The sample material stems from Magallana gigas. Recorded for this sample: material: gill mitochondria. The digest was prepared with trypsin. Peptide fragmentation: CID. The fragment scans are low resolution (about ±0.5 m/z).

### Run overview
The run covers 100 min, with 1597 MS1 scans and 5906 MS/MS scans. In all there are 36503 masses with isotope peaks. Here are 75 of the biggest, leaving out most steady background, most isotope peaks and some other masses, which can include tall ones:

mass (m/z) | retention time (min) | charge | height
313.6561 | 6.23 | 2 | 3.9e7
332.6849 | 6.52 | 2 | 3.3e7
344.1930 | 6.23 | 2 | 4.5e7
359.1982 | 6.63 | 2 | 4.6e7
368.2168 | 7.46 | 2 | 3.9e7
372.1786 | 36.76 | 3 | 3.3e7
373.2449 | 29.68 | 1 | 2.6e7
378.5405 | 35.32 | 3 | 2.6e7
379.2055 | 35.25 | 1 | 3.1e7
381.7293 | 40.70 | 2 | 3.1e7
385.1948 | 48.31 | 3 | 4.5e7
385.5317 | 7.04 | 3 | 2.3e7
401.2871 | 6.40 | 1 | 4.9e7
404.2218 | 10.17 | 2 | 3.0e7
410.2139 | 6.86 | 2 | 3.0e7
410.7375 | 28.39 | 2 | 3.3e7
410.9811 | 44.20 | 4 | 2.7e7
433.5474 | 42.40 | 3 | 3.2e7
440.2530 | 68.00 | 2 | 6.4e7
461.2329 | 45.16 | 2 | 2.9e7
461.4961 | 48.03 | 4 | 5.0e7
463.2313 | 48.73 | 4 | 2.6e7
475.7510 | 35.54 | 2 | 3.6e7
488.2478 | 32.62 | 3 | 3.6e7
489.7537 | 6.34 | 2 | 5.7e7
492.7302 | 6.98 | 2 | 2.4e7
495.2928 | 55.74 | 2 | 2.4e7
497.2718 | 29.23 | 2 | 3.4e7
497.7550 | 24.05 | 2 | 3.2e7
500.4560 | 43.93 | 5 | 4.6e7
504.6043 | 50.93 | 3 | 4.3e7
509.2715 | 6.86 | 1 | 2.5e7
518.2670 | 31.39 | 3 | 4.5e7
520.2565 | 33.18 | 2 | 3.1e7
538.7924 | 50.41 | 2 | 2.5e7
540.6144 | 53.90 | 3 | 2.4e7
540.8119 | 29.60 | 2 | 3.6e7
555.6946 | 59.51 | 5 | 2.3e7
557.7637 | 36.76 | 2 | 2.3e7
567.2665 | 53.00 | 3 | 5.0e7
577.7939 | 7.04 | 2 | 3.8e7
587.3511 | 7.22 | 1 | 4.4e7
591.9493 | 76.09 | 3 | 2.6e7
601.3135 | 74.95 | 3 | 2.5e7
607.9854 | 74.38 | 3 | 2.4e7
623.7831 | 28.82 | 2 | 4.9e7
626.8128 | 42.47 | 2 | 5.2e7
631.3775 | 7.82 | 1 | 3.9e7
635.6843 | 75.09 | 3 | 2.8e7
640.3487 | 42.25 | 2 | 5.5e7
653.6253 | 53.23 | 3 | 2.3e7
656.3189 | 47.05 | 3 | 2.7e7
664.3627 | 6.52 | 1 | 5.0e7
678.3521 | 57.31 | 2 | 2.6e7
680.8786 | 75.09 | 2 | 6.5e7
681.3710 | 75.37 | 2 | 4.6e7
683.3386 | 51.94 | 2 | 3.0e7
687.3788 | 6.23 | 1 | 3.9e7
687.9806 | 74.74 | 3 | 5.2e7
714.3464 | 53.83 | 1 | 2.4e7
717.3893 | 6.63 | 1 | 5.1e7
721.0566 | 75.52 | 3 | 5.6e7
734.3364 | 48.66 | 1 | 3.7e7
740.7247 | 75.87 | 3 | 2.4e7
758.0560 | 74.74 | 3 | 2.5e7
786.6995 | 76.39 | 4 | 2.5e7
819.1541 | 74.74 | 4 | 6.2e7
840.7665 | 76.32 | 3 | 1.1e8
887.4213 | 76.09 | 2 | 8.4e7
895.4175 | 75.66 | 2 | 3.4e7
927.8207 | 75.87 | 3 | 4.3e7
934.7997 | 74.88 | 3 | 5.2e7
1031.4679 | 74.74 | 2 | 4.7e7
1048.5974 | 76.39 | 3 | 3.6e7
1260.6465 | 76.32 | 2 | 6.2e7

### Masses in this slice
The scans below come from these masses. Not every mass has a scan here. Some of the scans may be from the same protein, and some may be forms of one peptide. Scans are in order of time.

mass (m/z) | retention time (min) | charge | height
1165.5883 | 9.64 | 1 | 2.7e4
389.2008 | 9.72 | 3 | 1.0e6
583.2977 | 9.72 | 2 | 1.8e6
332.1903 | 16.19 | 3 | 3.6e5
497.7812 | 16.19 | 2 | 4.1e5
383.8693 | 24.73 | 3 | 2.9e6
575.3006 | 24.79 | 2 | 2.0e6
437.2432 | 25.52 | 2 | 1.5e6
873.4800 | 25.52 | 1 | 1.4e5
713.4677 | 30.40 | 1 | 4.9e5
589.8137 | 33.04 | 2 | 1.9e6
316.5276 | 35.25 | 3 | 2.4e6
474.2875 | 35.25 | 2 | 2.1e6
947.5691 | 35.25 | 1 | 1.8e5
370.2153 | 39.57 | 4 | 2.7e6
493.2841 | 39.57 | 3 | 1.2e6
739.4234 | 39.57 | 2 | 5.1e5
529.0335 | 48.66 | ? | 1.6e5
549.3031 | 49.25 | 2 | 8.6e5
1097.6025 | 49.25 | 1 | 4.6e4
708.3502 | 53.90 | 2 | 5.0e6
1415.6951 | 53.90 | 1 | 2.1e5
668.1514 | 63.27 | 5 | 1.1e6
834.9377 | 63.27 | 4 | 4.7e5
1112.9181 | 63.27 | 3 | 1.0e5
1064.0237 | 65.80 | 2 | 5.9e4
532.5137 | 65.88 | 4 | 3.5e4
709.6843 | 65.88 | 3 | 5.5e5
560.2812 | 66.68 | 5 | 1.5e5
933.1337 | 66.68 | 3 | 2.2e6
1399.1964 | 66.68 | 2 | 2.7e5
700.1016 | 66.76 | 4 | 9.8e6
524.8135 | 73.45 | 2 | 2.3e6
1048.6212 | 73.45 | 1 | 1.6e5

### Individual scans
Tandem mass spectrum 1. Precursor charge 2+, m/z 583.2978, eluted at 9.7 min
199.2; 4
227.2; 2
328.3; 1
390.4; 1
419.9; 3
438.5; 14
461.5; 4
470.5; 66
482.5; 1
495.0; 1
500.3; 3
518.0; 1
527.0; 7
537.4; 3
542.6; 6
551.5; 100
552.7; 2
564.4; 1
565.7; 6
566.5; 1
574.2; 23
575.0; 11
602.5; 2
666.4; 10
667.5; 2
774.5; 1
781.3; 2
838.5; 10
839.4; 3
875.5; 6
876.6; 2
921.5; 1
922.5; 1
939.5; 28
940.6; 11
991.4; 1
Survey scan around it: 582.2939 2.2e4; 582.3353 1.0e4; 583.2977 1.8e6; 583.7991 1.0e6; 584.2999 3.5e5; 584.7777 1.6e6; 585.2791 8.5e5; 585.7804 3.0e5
Best match: LITGDEM(ox)SKR
Confidence: 0.99
Source protein: Coactosin-like protein (CGI_10019790, K1R8Q5, Magallana gigas)
Ion assignments: 199.2 is a2+, 227.2 is b2+, 328.3 is b3+, 390.4 is y3+, 419.9 is y7++, 470.5 is y8++, 500.3 is b5+, 527.0 is y9++, 537.4 is y4+, 574.2 is precursor-H2O++, 666.4 is y5+, 667.5 is y5+ isotope, 781.3 is y6+, 838.5 is y7+, 839.4 is y7+ isotope, 921.5 is y8-H2O+, 939.5 is y8+, 940.6 is y8+ isotope

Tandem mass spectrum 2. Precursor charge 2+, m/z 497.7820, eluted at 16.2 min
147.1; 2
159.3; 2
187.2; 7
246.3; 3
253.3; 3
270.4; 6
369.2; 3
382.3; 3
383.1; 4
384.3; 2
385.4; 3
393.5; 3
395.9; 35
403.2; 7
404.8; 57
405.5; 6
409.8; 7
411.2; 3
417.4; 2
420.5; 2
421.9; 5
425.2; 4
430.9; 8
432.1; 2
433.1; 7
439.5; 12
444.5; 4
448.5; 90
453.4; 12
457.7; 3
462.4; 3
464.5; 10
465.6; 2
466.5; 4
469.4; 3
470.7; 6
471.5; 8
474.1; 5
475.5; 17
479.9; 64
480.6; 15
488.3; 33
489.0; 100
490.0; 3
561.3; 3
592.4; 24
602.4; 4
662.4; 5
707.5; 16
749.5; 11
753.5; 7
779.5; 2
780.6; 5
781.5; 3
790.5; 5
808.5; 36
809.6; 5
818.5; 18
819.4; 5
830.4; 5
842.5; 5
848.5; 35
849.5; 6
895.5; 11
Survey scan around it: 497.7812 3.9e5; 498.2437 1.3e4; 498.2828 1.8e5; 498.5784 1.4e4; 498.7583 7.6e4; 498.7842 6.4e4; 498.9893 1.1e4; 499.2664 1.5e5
Best match: VSTDKAFVK
Confidence: 0.99
Source protein: Coactosin-like protein (CGI_10019790, K1R8Q5, Magallana gigas)
Ion assignments: 147.1 is y1+, 159.3 is a2+, 187.2 is b2+, 246.3 is y2+, 395.9 is y7-H2O++, 403.2 is b4+, 404.8 is y7++, 439.5 is y8-H2O++, 448.5 is y8++, 464.5 is y4+, 465.6 is y4+ isotope, 489.0 is precursor-H2O++, 592.4 is y5+, 602.4 is b6+, 707.5 is y6+, 749.5 is b7+, 790.5 is y7-H2O+, 808.5 is y7+, 809.6 is y7+ isotope, 830.4 is b8-H2O+, 848.5 is b8+, 849.5 is b8+ isotope, 895.5 is y8+

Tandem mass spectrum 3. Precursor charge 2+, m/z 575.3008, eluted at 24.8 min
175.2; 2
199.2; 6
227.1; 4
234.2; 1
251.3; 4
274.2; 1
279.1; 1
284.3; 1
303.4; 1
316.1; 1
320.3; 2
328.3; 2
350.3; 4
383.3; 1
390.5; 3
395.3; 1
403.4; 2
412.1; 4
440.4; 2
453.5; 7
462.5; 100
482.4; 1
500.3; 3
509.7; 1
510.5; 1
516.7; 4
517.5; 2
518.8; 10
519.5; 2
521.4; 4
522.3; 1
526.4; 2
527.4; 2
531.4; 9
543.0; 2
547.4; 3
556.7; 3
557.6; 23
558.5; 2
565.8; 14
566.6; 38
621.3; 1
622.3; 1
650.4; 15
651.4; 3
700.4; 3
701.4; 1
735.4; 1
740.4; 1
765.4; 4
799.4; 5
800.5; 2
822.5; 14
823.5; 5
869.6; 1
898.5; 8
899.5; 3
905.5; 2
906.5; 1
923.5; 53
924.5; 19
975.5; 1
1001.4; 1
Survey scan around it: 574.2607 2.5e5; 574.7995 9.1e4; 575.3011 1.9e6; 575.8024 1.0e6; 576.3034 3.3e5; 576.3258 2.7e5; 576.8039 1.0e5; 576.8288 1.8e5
Against scan 1, this peptide measures about 15.99 Da lighter. Recurring here: that scan's b2+, b5+ and y3+. Moved by the same mass: scan 1's y4+ to 521.4, y5+ to 650.4, y6+ to 765.4, y7+ to 822.5, y8+ to 923.5.
Best match: LITGDEMSKR
Confidence: 0.99
Source protein: Coactosin-like protein (CGI_10019790, K1R8Q5, Magallana gigas)
Ion assignments: 199.2 is a2+, 227.1 is b2+, 390.5 is y3+, 462.5 is y8++, 500.3 is b5+, 518.8 is y9++, 521.4 is y4+, 522.3 is y4+ isotope, 566.6 is precursor-H2O++, 650.4 is y5+, 651.4 is y5+ isotope, 765.4 is y6+, 822.5 is y7+, 823.5 is y7+ isotope, 923.5 is y8+, 924.5 is y8+ isotope

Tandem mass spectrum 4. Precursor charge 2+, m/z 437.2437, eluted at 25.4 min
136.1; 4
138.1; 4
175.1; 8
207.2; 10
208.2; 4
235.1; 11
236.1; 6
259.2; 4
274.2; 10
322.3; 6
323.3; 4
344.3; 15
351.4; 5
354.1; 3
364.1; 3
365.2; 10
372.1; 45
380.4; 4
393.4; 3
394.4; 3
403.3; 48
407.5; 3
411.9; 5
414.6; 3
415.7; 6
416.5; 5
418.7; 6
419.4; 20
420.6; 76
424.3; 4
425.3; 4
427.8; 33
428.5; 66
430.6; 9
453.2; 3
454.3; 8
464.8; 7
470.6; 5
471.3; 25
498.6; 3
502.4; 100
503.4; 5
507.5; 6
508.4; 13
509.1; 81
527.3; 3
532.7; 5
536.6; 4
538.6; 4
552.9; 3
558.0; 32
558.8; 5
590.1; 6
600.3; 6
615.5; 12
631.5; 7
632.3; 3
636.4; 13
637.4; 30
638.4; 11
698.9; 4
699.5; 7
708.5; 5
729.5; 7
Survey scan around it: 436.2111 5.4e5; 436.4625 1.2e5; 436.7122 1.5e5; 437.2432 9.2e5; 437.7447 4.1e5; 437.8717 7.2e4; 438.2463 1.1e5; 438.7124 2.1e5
Best match: GSNLVEVR
Confidence: 0.99
Source protein: C-type lectin domain-containing protein (A0A8W8P4E8, Magallana gigas)
Ion assignments: 175.1 is y1+, 259.2 is b3+, 274.2 is y2+, 344.3 is a4+, 365.2 is y6++, 372.1 is b4+, 403.3 is y3+, 428.5 is precursor-H2O++, 454.3 is b5-NH3+, 471.3 is b5+, 502.4 is y4+, 503.4 is y4+ isotope, 600.3 is b6+, 615.5 is y5+, 699.5 is b7+, 729.5 is y6+

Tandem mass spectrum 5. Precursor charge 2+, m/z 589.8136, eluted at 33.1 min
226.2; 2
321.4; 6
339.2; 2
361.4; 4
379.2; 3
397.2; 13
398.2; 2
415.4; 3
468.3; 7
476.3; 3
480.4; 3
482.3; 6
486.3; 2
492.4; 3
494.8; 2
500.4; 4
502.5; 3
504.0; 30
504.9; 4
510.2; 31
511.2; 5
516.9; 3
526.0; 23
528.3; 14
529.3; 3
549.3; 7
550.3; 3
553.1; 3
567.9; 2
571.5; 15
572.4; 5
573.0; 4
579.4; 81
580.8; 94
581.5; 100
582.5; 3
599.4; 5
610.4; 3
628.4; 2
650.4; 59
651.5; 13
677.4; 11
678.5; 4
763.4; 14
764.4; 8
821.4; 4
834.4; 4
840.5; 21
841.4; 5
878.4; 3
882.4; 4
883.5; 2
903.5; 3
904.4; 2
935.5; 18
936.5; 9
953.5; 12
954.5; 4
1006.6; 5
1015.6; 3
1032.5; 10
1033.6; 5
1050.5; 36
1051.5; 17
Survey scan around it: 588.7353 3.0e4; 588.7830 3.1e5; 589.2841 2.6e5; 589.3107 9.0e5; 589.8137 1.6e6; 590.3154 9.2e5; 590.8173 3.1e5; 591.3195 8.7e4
Best match: EITALAPSTM(ox)K at M+1
Confidence: 0.90
Close rivals: KPIYTNWEK, 0.05
Source protein: a variant or close relative of Actin (O17320, Magallana gigas)
Ion assignments for the first candidate: 397.2 is b4-H2O+, 415.4 is b4+, 468.3 is y9++, 482.3 is y4+, 528.3 is b5+, 529.3 is b5+ isotope, 571.5 is a6+, 579.4 is y5+, 599.4 is b6+, 650.4 is y6+, 651.5 is y6+ isotope, 763.4 is y7+, 764.4 is y7+ isotope, 834.4 is y8+, 935.5 is y9+, 936.5 is y9+ isotope

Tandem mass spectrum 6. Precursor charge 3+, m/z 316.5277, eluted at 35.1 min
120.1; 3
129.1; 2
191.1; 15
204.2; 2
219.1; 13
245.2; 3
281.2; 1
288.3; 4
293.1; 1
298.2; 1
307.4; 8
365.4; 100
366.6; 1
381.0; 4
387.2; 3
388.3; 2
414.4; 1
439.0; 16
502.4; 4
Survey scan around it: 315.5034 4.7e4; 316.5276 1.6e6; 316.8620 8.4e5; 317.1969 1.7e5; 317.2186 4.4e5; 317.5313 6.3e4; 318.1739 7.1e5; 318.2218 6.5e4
Best match: AFVKDVLR
Confidence: 0.99
Source protein: Coactosin-like protein (CGI_10019790, K1R8Q5, Magallana gigas)
Ion assignments: 120.1 is F immonium, 191.1 is a2+, 219.1 is b2+, 288.3 is y2+, 365.4 is y6++, 439.0 is y7++, 502.4 is y4+

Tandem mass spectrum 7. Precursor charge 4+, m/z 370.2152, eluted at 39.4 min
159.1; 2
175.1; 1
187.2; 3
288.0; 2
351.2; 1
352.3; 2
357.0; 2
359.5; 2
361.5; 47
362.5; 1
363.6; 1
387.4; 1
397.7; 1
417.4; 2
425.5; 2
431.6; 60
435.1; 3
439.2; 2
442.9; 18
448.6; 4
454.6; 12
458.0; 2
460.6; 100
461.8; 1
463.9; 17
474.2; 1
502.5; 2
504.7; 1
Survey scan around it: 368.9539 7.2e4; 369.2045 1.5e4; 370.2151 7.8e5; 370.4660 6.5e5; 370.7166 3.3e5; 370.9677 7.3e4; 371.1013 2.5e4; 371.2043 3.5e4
Best match: VSTDKAFVKDVLR
Confidence: 0.99
Source protein: Coactosin-like protein (CGI_10019790, K1R8Q5, Magallana gigas)
Ion assignments: 187.2 is b2+, 359.5 is y9+++, 431.6 is y11+++, 454.6 is y12-H2O+++, 460.6 is y12+++, 502.5 is y4+

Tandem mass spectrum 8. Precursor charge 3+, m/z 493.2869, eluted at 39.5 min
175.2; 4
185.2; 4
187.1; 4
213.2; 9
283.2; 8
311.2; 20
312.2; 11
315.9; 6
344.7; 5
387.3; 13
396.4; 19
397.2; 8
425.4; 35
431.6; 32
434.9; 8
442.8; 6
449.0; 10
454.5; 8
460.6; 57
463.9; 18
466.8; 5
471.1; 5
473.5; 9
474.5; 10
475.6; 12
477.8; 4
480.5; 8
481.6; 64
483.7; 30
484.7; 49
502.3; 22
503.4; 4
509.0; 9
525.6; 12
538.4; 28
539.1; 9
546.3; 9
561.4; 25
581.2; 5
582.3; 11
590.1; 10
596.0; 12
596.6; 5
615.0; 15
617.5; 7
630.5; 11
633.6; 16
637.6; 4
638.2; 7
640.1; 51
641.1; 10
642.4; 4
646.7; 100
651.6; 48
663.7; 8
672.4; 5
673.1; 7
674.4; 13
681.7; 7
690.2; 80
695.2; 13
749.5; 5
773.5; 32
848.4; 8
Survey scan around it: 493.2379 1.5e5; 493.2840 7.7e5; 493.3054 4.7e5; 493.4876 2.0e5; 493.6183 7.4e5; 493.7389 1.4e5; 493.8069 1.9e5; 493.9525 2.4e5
The same neutral mass as scan 7, in a different charge state and at about the same time. The peaks in common include scan 7's b2+, y4+, y11+++ and y12+++.
Best match: VSTDKAFVKDVLR
Confidence: 0.99
Source protein: Coactosin-like protein (CGI_10019790, K1R8Q5, Magallana gigas)
Ion assignments: 175.2 is y1+, 187.1 is b2+, 315.9 is y5++, 387.3 is y3+, 431.6 is y11+++, 460.6 is y12+++, 474.5 is y8++, 502.3 is y4+, 503.4 is y4+ isotope, 538.4 is y9++, 546.3 is b10++, 596.0 is b11++ or y10++, 630.5 is y5+, 646.7 is y11++, 690.2 is y12++, 749.5 is b7+, 848.4 is b8+

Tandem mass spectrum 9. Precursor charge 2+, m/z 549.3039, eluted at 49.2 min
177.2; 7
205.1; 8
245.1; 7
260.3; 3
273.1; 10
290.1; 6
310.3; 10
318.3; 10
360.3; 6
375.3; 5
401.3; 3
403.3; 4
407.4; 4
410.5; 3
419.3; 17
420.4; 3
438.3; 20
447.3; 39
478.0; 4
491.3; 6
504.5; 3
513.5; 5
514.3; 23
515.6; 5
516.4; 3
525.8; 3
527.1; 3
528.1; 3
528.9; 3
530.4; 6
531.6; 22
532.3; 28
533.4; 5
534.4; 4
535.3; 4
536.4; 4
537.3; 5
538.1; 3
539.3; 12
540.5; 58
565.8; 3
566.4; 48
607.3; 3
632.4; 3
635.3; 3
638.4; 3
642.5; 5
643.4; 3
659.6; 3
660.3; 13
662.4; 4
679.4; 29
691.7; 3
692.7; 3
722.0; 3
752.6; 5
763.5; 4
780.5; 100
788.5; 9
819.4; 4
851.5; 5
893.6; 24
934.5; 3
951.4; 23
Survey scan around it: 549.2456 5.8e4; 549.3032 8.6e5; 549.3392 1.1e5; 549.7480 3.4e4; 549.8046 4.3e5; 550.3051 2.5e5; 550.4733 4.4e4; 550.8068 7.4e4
Best match: GFITLQQYK
Confidence: 0.99
Source protein: EF-hand domain-containing protein (CGI_10002180, K1Q101, Magallana gigas)
Ion assignments: 177.2 is a2+, 205.1 is b2+, 290.1 is a3+, 310.3 is y2+, 318.3 is b3+, 401.3 is b4-H2O+, 419.3 is b4+, 420.4 is b4+ isotope, 438.3 is y3+, 447.3 is y7++, 514.3 is b5-H2O+, 532.3 is b5+, 533.4 is b5+ isotope, 540.5 is precursor-H2O++, 566.4 is y4+, 632.4 is a6+, 642.5 is b6-H2O+, 660.3 is b6+, 662.4 is y5-NH3+, 679.4 is y5+, 763.5 is y6-NH3+, 780.5 is y6+, 788.5 is b7+, 893.6 is y7+, 934.5 is b8-NH3+, 951.4 is b8+

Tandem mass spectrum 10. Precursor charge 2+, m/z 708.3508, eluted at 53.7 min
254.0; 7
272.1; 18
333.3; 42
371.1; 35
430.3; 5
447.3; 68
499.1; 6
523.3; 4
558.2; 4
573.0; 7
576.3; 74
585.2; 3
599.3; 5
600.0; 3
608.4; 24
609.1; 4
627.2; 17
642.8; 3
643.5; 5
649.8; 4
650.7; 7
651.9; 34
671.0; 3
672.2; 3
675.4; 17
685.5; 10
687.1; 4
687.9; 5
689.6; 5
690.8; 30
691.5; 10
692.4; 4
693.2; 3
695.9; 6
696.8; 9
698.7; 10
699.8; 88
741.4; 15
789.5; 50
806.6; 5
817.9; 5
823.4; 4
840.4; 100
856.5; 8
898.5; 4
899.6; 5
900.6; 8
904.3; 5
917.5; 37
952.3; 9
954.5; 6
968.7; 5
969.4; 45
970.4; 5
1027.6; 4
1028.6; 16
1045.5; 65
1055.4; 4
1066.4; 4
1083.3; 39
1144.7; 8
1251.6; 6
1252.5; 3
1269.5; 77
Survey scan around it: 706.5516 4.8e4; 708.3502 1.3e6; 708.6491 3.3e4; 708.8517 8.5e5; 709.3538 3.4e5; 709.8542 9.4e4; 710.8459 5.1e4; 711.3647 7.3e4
Best match: (ac)-ASAVQQNVENWK
Confidence: 0.99
Source protein: Receptor expression-enhancing protein (A0A8W8HL13, Magallana gigas)
Ion assignments: 254.0 is b3-H2O+, 272.1 is b3+, 333.3 is y2+, 371.1 is b4+, 430.3 is y3-NH3+, 447.3 is y3+, 499.1 is b5+, 523.3 is y8++, 558.2 is y4-H2O+, 573.0 is y9++, 576.3 is y4+, 608.4 is y10++, 627.2 is b6+, 651.9 is y11++, 675.4 is y5+, 741.4 is b7+, 789.5 is y6+, 823.4 is b8-NH3+, 840.4 is b8+, 917.5 is y7+, 952.3 is b9-NH3+, 969.4 is b9+, 970.4 is b9+ isotope, 1027.6 is y8-H2O+, 1028.6 is y8-NH3+, 1045.5 is y8+, 1066.4 is b10-NH3+, 1083.3 is b10+, 1144.7 is y9+, 1251.6 is b11-H2O+, 1269.5 is b11+

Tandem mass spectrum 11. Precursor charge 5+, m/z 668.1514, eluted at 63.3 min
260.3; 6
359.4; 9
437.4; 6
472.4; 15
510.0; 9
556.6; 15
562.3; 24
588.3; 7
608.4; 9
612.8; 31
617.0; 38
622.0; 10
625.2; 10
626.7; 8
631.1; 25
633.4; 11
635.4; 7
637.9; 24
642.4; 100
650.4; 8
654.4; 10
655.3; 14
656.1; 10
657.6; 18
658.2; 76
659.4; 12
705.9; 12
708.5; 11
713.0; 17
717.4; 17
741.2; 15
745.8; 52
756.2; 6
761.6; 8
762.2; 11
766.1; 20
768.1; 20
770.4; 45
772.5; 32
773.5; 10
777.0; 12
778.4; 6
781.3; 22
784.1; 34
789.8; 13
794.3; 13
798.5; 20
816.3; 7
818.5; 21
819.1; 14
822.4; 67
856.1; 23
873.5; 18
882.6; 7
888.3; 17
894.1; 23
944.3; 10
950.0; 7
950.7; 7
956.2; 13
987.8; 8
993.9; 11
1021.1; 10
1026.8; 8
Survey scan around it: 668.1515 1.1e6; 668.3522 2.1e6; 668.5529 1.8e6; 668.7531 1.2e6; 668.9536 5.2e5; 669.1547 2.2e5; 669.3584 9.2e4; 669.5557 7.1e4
Best match: VVVNKEVIHPVYEEVRDDNNDTNWLVLK
Confidence: 0.99
Source protein: Coactosin-like protein (CGI_10019790, K1R8Q5, Magallana gigas)
Ion assignments: 260.3 is y2+, 359.4 is y3+, 437.4 is y7++, 472.4 is y4+, 510.0 is b9++, 658.2 is y5+, 708.5 is y17+++, 745.8 is b19+++, 772.5 is y6+, 773.5 is y6+ isotope, 784.1 is b20+++, 818.5 is b14++, 822.4 is b21+++, 873.5 is y7+

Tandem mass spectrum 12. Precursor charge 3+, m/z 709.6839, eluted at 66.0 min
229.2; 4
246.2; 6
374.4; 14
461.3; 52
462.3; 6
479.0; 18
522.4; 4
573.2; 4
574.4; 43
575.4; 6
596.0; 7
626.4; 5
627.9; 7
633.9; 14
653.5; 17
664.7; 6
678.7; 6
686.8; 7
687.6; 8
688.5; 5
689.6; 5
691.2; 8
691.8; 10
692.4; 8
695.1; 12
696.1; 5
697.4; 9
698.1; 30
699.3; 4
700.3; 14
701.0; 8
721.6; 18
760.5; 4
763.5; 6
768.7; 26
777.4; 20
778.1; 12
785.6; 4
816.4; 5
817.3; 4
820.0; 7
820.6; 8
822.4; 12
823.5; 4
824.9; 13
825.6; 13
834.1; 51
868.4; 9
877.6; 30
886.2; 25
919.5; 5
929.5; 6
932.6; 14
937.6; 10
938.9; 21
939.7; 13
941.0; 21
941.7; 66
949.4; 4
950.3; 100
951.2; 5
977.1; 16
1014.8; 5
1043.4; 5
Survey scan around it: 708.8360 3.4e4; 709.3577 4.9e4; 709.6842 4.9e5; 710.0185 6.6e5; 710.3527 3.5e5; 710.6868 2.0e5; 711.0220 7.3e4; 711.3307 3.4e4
Best match: VEGASEDKINFDTFLSQAR
Confidence: 0.99
Source protein: EF-hand domain-containing protein (CGI_10002180, K1Q101, Magallana gigas)
Ion assignments: 246.2 is y2+, 374.4 is y3+, 461.3 is y4+, 462.3 is y4+ isotope, 522.4 is b10++, 573.2 is b6+, 574.4 is y5+, 575.4 is y5+ isotope, 596.0 is b11++, 633.9 is y17+++, 653.5 is b12++, 695.1 is b13-H2O++, 721.6 is y6+, 777.4 is b14++, 778.1 is y13++, 816.4 is b8+, 822.4 is y7+, 823.5 is y7+ isotope, 834.1 is b15++, 886.2 is y15++, 919.5 is y8-H2O+, 929.5 is b9+, 932.6 is b17-H2O++, 937.6 is y8+, 941.7 is b17++, 950.3 is y17++, 977.1 is b18++, 1014.8 is y18++, 1043.4 is b10+

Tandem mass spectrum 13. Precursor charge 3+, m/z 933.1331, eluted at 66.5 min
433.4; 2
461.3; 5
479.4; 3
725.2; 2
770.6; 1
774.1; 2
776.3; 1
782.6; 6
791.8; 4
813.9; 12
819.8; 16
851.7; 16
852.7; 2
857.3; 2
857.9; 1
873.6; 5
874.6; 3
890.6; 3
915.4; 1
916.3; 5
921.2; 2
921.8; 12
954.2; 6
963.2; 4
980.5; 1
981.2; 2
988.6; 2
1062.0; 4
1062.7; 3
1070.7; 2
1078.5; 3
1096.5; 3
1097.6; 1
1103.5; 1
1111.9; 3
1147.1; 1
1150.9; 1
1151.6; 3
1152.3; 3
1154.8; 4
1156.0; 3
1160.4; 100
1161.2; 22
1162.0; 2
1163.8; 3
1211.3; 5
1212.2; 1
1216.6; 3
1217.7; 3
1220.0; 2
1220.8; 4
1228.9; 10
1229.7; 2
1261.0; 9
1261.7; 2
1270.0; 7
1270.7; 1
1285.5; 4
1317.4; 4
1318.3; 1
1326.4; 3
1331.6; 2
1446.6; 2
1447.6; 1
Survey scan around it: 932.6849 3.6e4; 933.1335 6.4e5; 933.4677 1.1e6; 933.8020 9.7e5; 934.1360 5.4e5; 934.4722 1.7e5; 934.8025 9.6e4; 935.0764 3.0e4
Best match: EVIHPVYEEVRDDNNDTNWLVLK
Confidence: 0.99
Source protein: Coactosin-like protein (CGI_10019790, K1R8Q5, Magallana gigas)
Ion assignments: 461.3 is b4-H2O+, 479.4 is b4+, 819.8 is y20+++, 851.7 is y14++, 873.6 is y7+, 874.6 is y7+ isotope, 916.3 is y15++, 963.2 is b16++, 1070.7 is b18++, 1078.5 is b9-H2O+, 1096.5 is b9+, 1097.6 is b9+ isotope, 1111.9 is y18++, 1160.4 is y19++, 1163.8 is b19++, 1216.6 is y10+, 1217.7 is y10+ isotope, 1228.9 is y20++, 1261.0 is b21-H2O++ or b21-NH3++

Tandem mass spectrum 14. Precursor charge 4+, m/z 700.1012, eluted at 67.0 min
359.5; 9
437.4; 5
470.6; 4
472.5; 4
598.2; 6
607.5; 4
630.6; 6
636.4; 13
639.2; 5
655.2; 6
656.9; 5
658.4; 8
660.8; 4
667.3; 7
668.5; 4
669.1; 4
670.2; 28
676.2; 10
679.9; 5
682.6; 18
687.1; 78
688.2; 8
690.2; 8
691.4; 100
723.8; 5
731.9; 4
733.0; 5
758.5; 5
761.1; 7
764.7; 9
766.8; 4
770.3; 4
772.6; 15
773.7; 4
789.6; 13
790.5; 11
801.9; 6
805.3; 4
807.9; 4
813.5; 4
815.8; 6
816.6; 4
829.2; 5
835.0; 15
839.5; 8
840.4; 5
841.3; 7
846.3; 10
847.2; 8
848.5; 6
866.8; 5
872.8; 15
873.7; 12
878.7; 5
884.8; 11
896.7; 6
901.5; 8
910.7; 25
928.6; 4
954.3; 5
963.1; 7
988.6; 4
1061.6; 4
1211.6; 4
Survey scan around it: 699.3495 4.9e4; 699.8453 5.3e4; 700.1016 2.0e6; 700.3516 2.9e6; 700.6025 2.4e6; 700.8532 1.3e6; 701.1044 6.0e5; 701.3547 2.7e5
Relative to scan 11, the neutral mass is about 539.34 Da lighter. The peaks in common include that scan's y3+, y4+, y5+ and y6+.
Best match: EVIHPVYEEVRDDNNDTNWLVLK
Confidence: 0.99
Source protein: Coactosin-like protein (CGI_10019790, K1R8Q5, Magallana gigas)
Ion assignments: 359.5 is y3+, 472.5 is y4+, 658.4 is y5+, 676.2 is b17+++ or b11++, 772.6 is y6+, 773.7 is y6+ isotope, 839.5 is b14-H2O++, 848.5 is b14++, 963.1 is b16++, 988.6 is y8+

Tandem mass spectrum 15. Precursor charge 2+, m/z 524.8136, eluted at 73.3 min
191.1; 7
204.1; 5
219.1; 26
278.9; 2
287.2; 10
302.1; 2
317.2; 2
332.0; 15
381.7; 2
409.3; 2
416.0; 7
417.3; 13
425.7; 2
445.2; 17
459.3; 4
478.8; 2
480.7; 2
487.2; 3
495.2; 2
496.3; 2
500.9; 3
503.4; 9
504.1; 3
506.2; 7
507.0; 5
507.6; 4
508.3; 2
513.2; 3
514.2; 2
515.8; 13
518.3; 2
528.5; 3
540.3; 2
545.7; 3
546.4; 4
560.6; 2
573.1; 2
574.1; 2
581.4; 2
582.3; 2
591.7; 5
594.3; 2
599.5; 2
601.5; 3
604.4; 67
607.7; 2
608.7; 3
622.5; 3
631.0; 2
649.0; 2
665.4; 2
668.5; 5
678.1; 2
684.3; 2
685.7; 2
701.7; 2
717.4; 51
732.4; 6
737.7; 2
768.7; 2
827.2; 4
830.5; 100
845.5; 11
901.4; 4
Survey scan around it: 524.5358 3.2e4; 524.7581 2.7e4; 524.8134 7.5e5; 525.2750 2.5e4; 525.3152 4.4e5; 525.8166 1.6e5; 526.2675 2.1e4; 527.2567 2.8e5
Best match: FALITWIGK
Confidence: 0.99
Source protein: Coactosin-like protein (CGI_10019790, K1R8Q5, Magallana gigas)
Ion assignments: 191.1 is a2+, 204.1 is y2+, 219.1 is b2+, 317.2 is y3+, 332.0 is b3+, 417.3 is a4+, 445.2 is b4+, 503.4 is y4+, 515.8 is precursor-H2O++, 518.3 is a5+, 546.4 is b5+, 604.4 is y5+, 717.4 is y6+, 732.4 is b6+, 830.5 is y7+, 845.5 is b7+, 901.4 is y8+

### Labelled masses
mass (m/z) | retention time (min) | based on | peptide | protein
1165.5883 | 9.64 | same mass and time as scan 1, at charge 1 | LITGDEM(ox)SKR | Coactosin-like protein (K1R8Q5)
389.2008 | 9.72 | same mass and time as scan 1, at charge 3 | LITGDEM(ox)SKR | Coactosin-like protein (K1R8Q5)
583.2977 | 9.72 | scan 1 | LITGDEM(ox)SKR | Coactosin-like protein (K1R8Q5)
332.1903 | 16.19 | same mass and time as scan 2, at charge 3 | VSTDKAFVK | Coactosin-like protein (K1R8Q5)
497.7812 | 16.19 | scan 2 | VSTDKAFVK | Coactosin-like protein (K1R8Q5)
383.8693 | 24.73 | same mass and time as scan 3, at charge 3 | LITGDEMSKR | Coactosin-like protein (K1R8Q5)
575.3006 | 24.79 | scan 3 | LITGDEMSKR | Coactosin-like protein (K1R8Q5)
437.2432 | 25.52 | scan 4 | GSNLVEVR | C-type lectin domain-containing protein (A0A8W8P4E8)
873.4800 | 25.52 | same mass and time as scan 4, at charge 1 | GSNLVEVR | C-type lectin domain-containing protein (A0A8W8P4E8)
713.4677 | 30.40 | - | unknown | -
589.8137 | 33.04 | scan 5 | EITALAPSTM(ox)K at M+1 | a variant or close relative of Actin (O17320)
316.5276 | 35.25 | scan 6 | AFVKDVLR | Coactosin-like protein (K1R8Q5)
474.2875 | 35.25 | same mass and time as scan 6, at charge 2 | AFVKDVLR | Coactosin-like protein (K1R8Q5)
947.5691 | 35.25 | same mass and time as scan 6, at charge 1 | AFVKDVLR | Coactosin-like protein (K1R8Q5)
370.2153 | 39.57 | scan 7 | VSTDKAFVKDVLR | Coactosin-like protein (K1R8Q5)
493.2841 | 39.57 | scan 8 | VSTDKAFVKDVLR | Coactosin-like protein (K1R8Q5)
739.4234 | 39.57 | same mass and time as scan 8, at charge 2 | VSTDKAFVKDVLR | Coactosin-like protein (K1R8Q5)
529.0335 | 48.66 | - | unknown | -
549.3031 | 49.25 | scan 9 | GFITLQQYK | EF-hand domain-containing protein (K1Q101)
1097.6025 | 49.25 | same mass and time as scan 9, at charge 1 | GFITLQQYK | EF-hand domain-containing protein (K1Q101)
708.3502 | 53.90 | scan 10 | (ac)-ASAVQQNVENWK | Receptor expression-enhancing protein (A0A8W8HL13)
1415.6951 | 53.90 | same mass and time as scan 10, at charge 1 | (ac)-ASAVQQNVENWK | Receptor expression-enhancing protein (A0A8W8HL13)
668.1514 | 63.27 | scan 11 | VVVNKEVIHPVYEEVRDDNNDTNWLVLK | Coactosin-like protein (K1R8Q5)
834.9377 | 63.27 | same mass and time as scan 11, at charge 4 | VVVNKEVIHPVYEEVRDDNNDTNWLVLK | Coactosin-like protein (K1R8Q5)
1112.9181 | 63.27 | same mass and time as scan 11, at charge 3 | VVVNKEVIHPVYEEVRDDNNDTNWLVLK | Coactosin-like protein (K1R8Q5)
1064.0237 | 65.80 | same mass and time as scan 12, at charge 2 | VEGASEDKINFDTFLSQAR | EF-hand domain-containing protein (K1Q101)
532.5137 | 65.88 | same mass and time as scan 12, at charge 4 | VEGASEDKINFDTFLSQAR | EF-hand domain-containing protein (K1Q101)
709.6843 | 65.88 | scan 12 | VEGASEDKINFDTFLSQAR | EF-hand domain-containing protein (K1Q101)
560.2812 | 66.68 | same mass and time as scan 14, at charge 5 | EVIHPVYEEVRDDNNDTNWLVLK | Coactosin-like protein (K1R8Q5)
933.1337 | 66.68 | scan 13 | EVIHPVYEEVRDDNNDTNWLVLK | Coactosin-like protein (K1R8Q5)
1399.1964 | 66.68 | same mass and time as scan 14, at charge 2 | EVIHPVYEEVRDDNNDTNWLVLK | Coactosin-like protein (K1R8Q5)
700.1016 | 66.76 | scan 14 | EVIHPVYEEVRDDNNDTNWLVLK | Coactosin-like protein (K1R8Q5)
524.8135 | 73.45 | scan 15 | FALITWIGK | Coactosin-like protein (K1R8Q5)
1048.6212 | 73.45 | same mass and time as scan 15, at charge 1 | FALITWIGK | Coactosin-like protein (K1R8Q5)

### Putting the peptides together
- Scans 1, 2, 3, 6, 7, 8, 11, 13, 14 and 15: 7 peptides of Coactosin-like protein (CGI_10019790, K1R8Q5, Magallana gigas). These scans cover residues 2-29, 63-72, 75-83 and 93-105 of its 140 residues.
- Scans 9 and 12: 2 peptides of EF-hand domain-containing protein (CGI_10002180, K1Q101, Magallana gigas). These scans cover residues 85-93 and 108-126 of its 139 residues.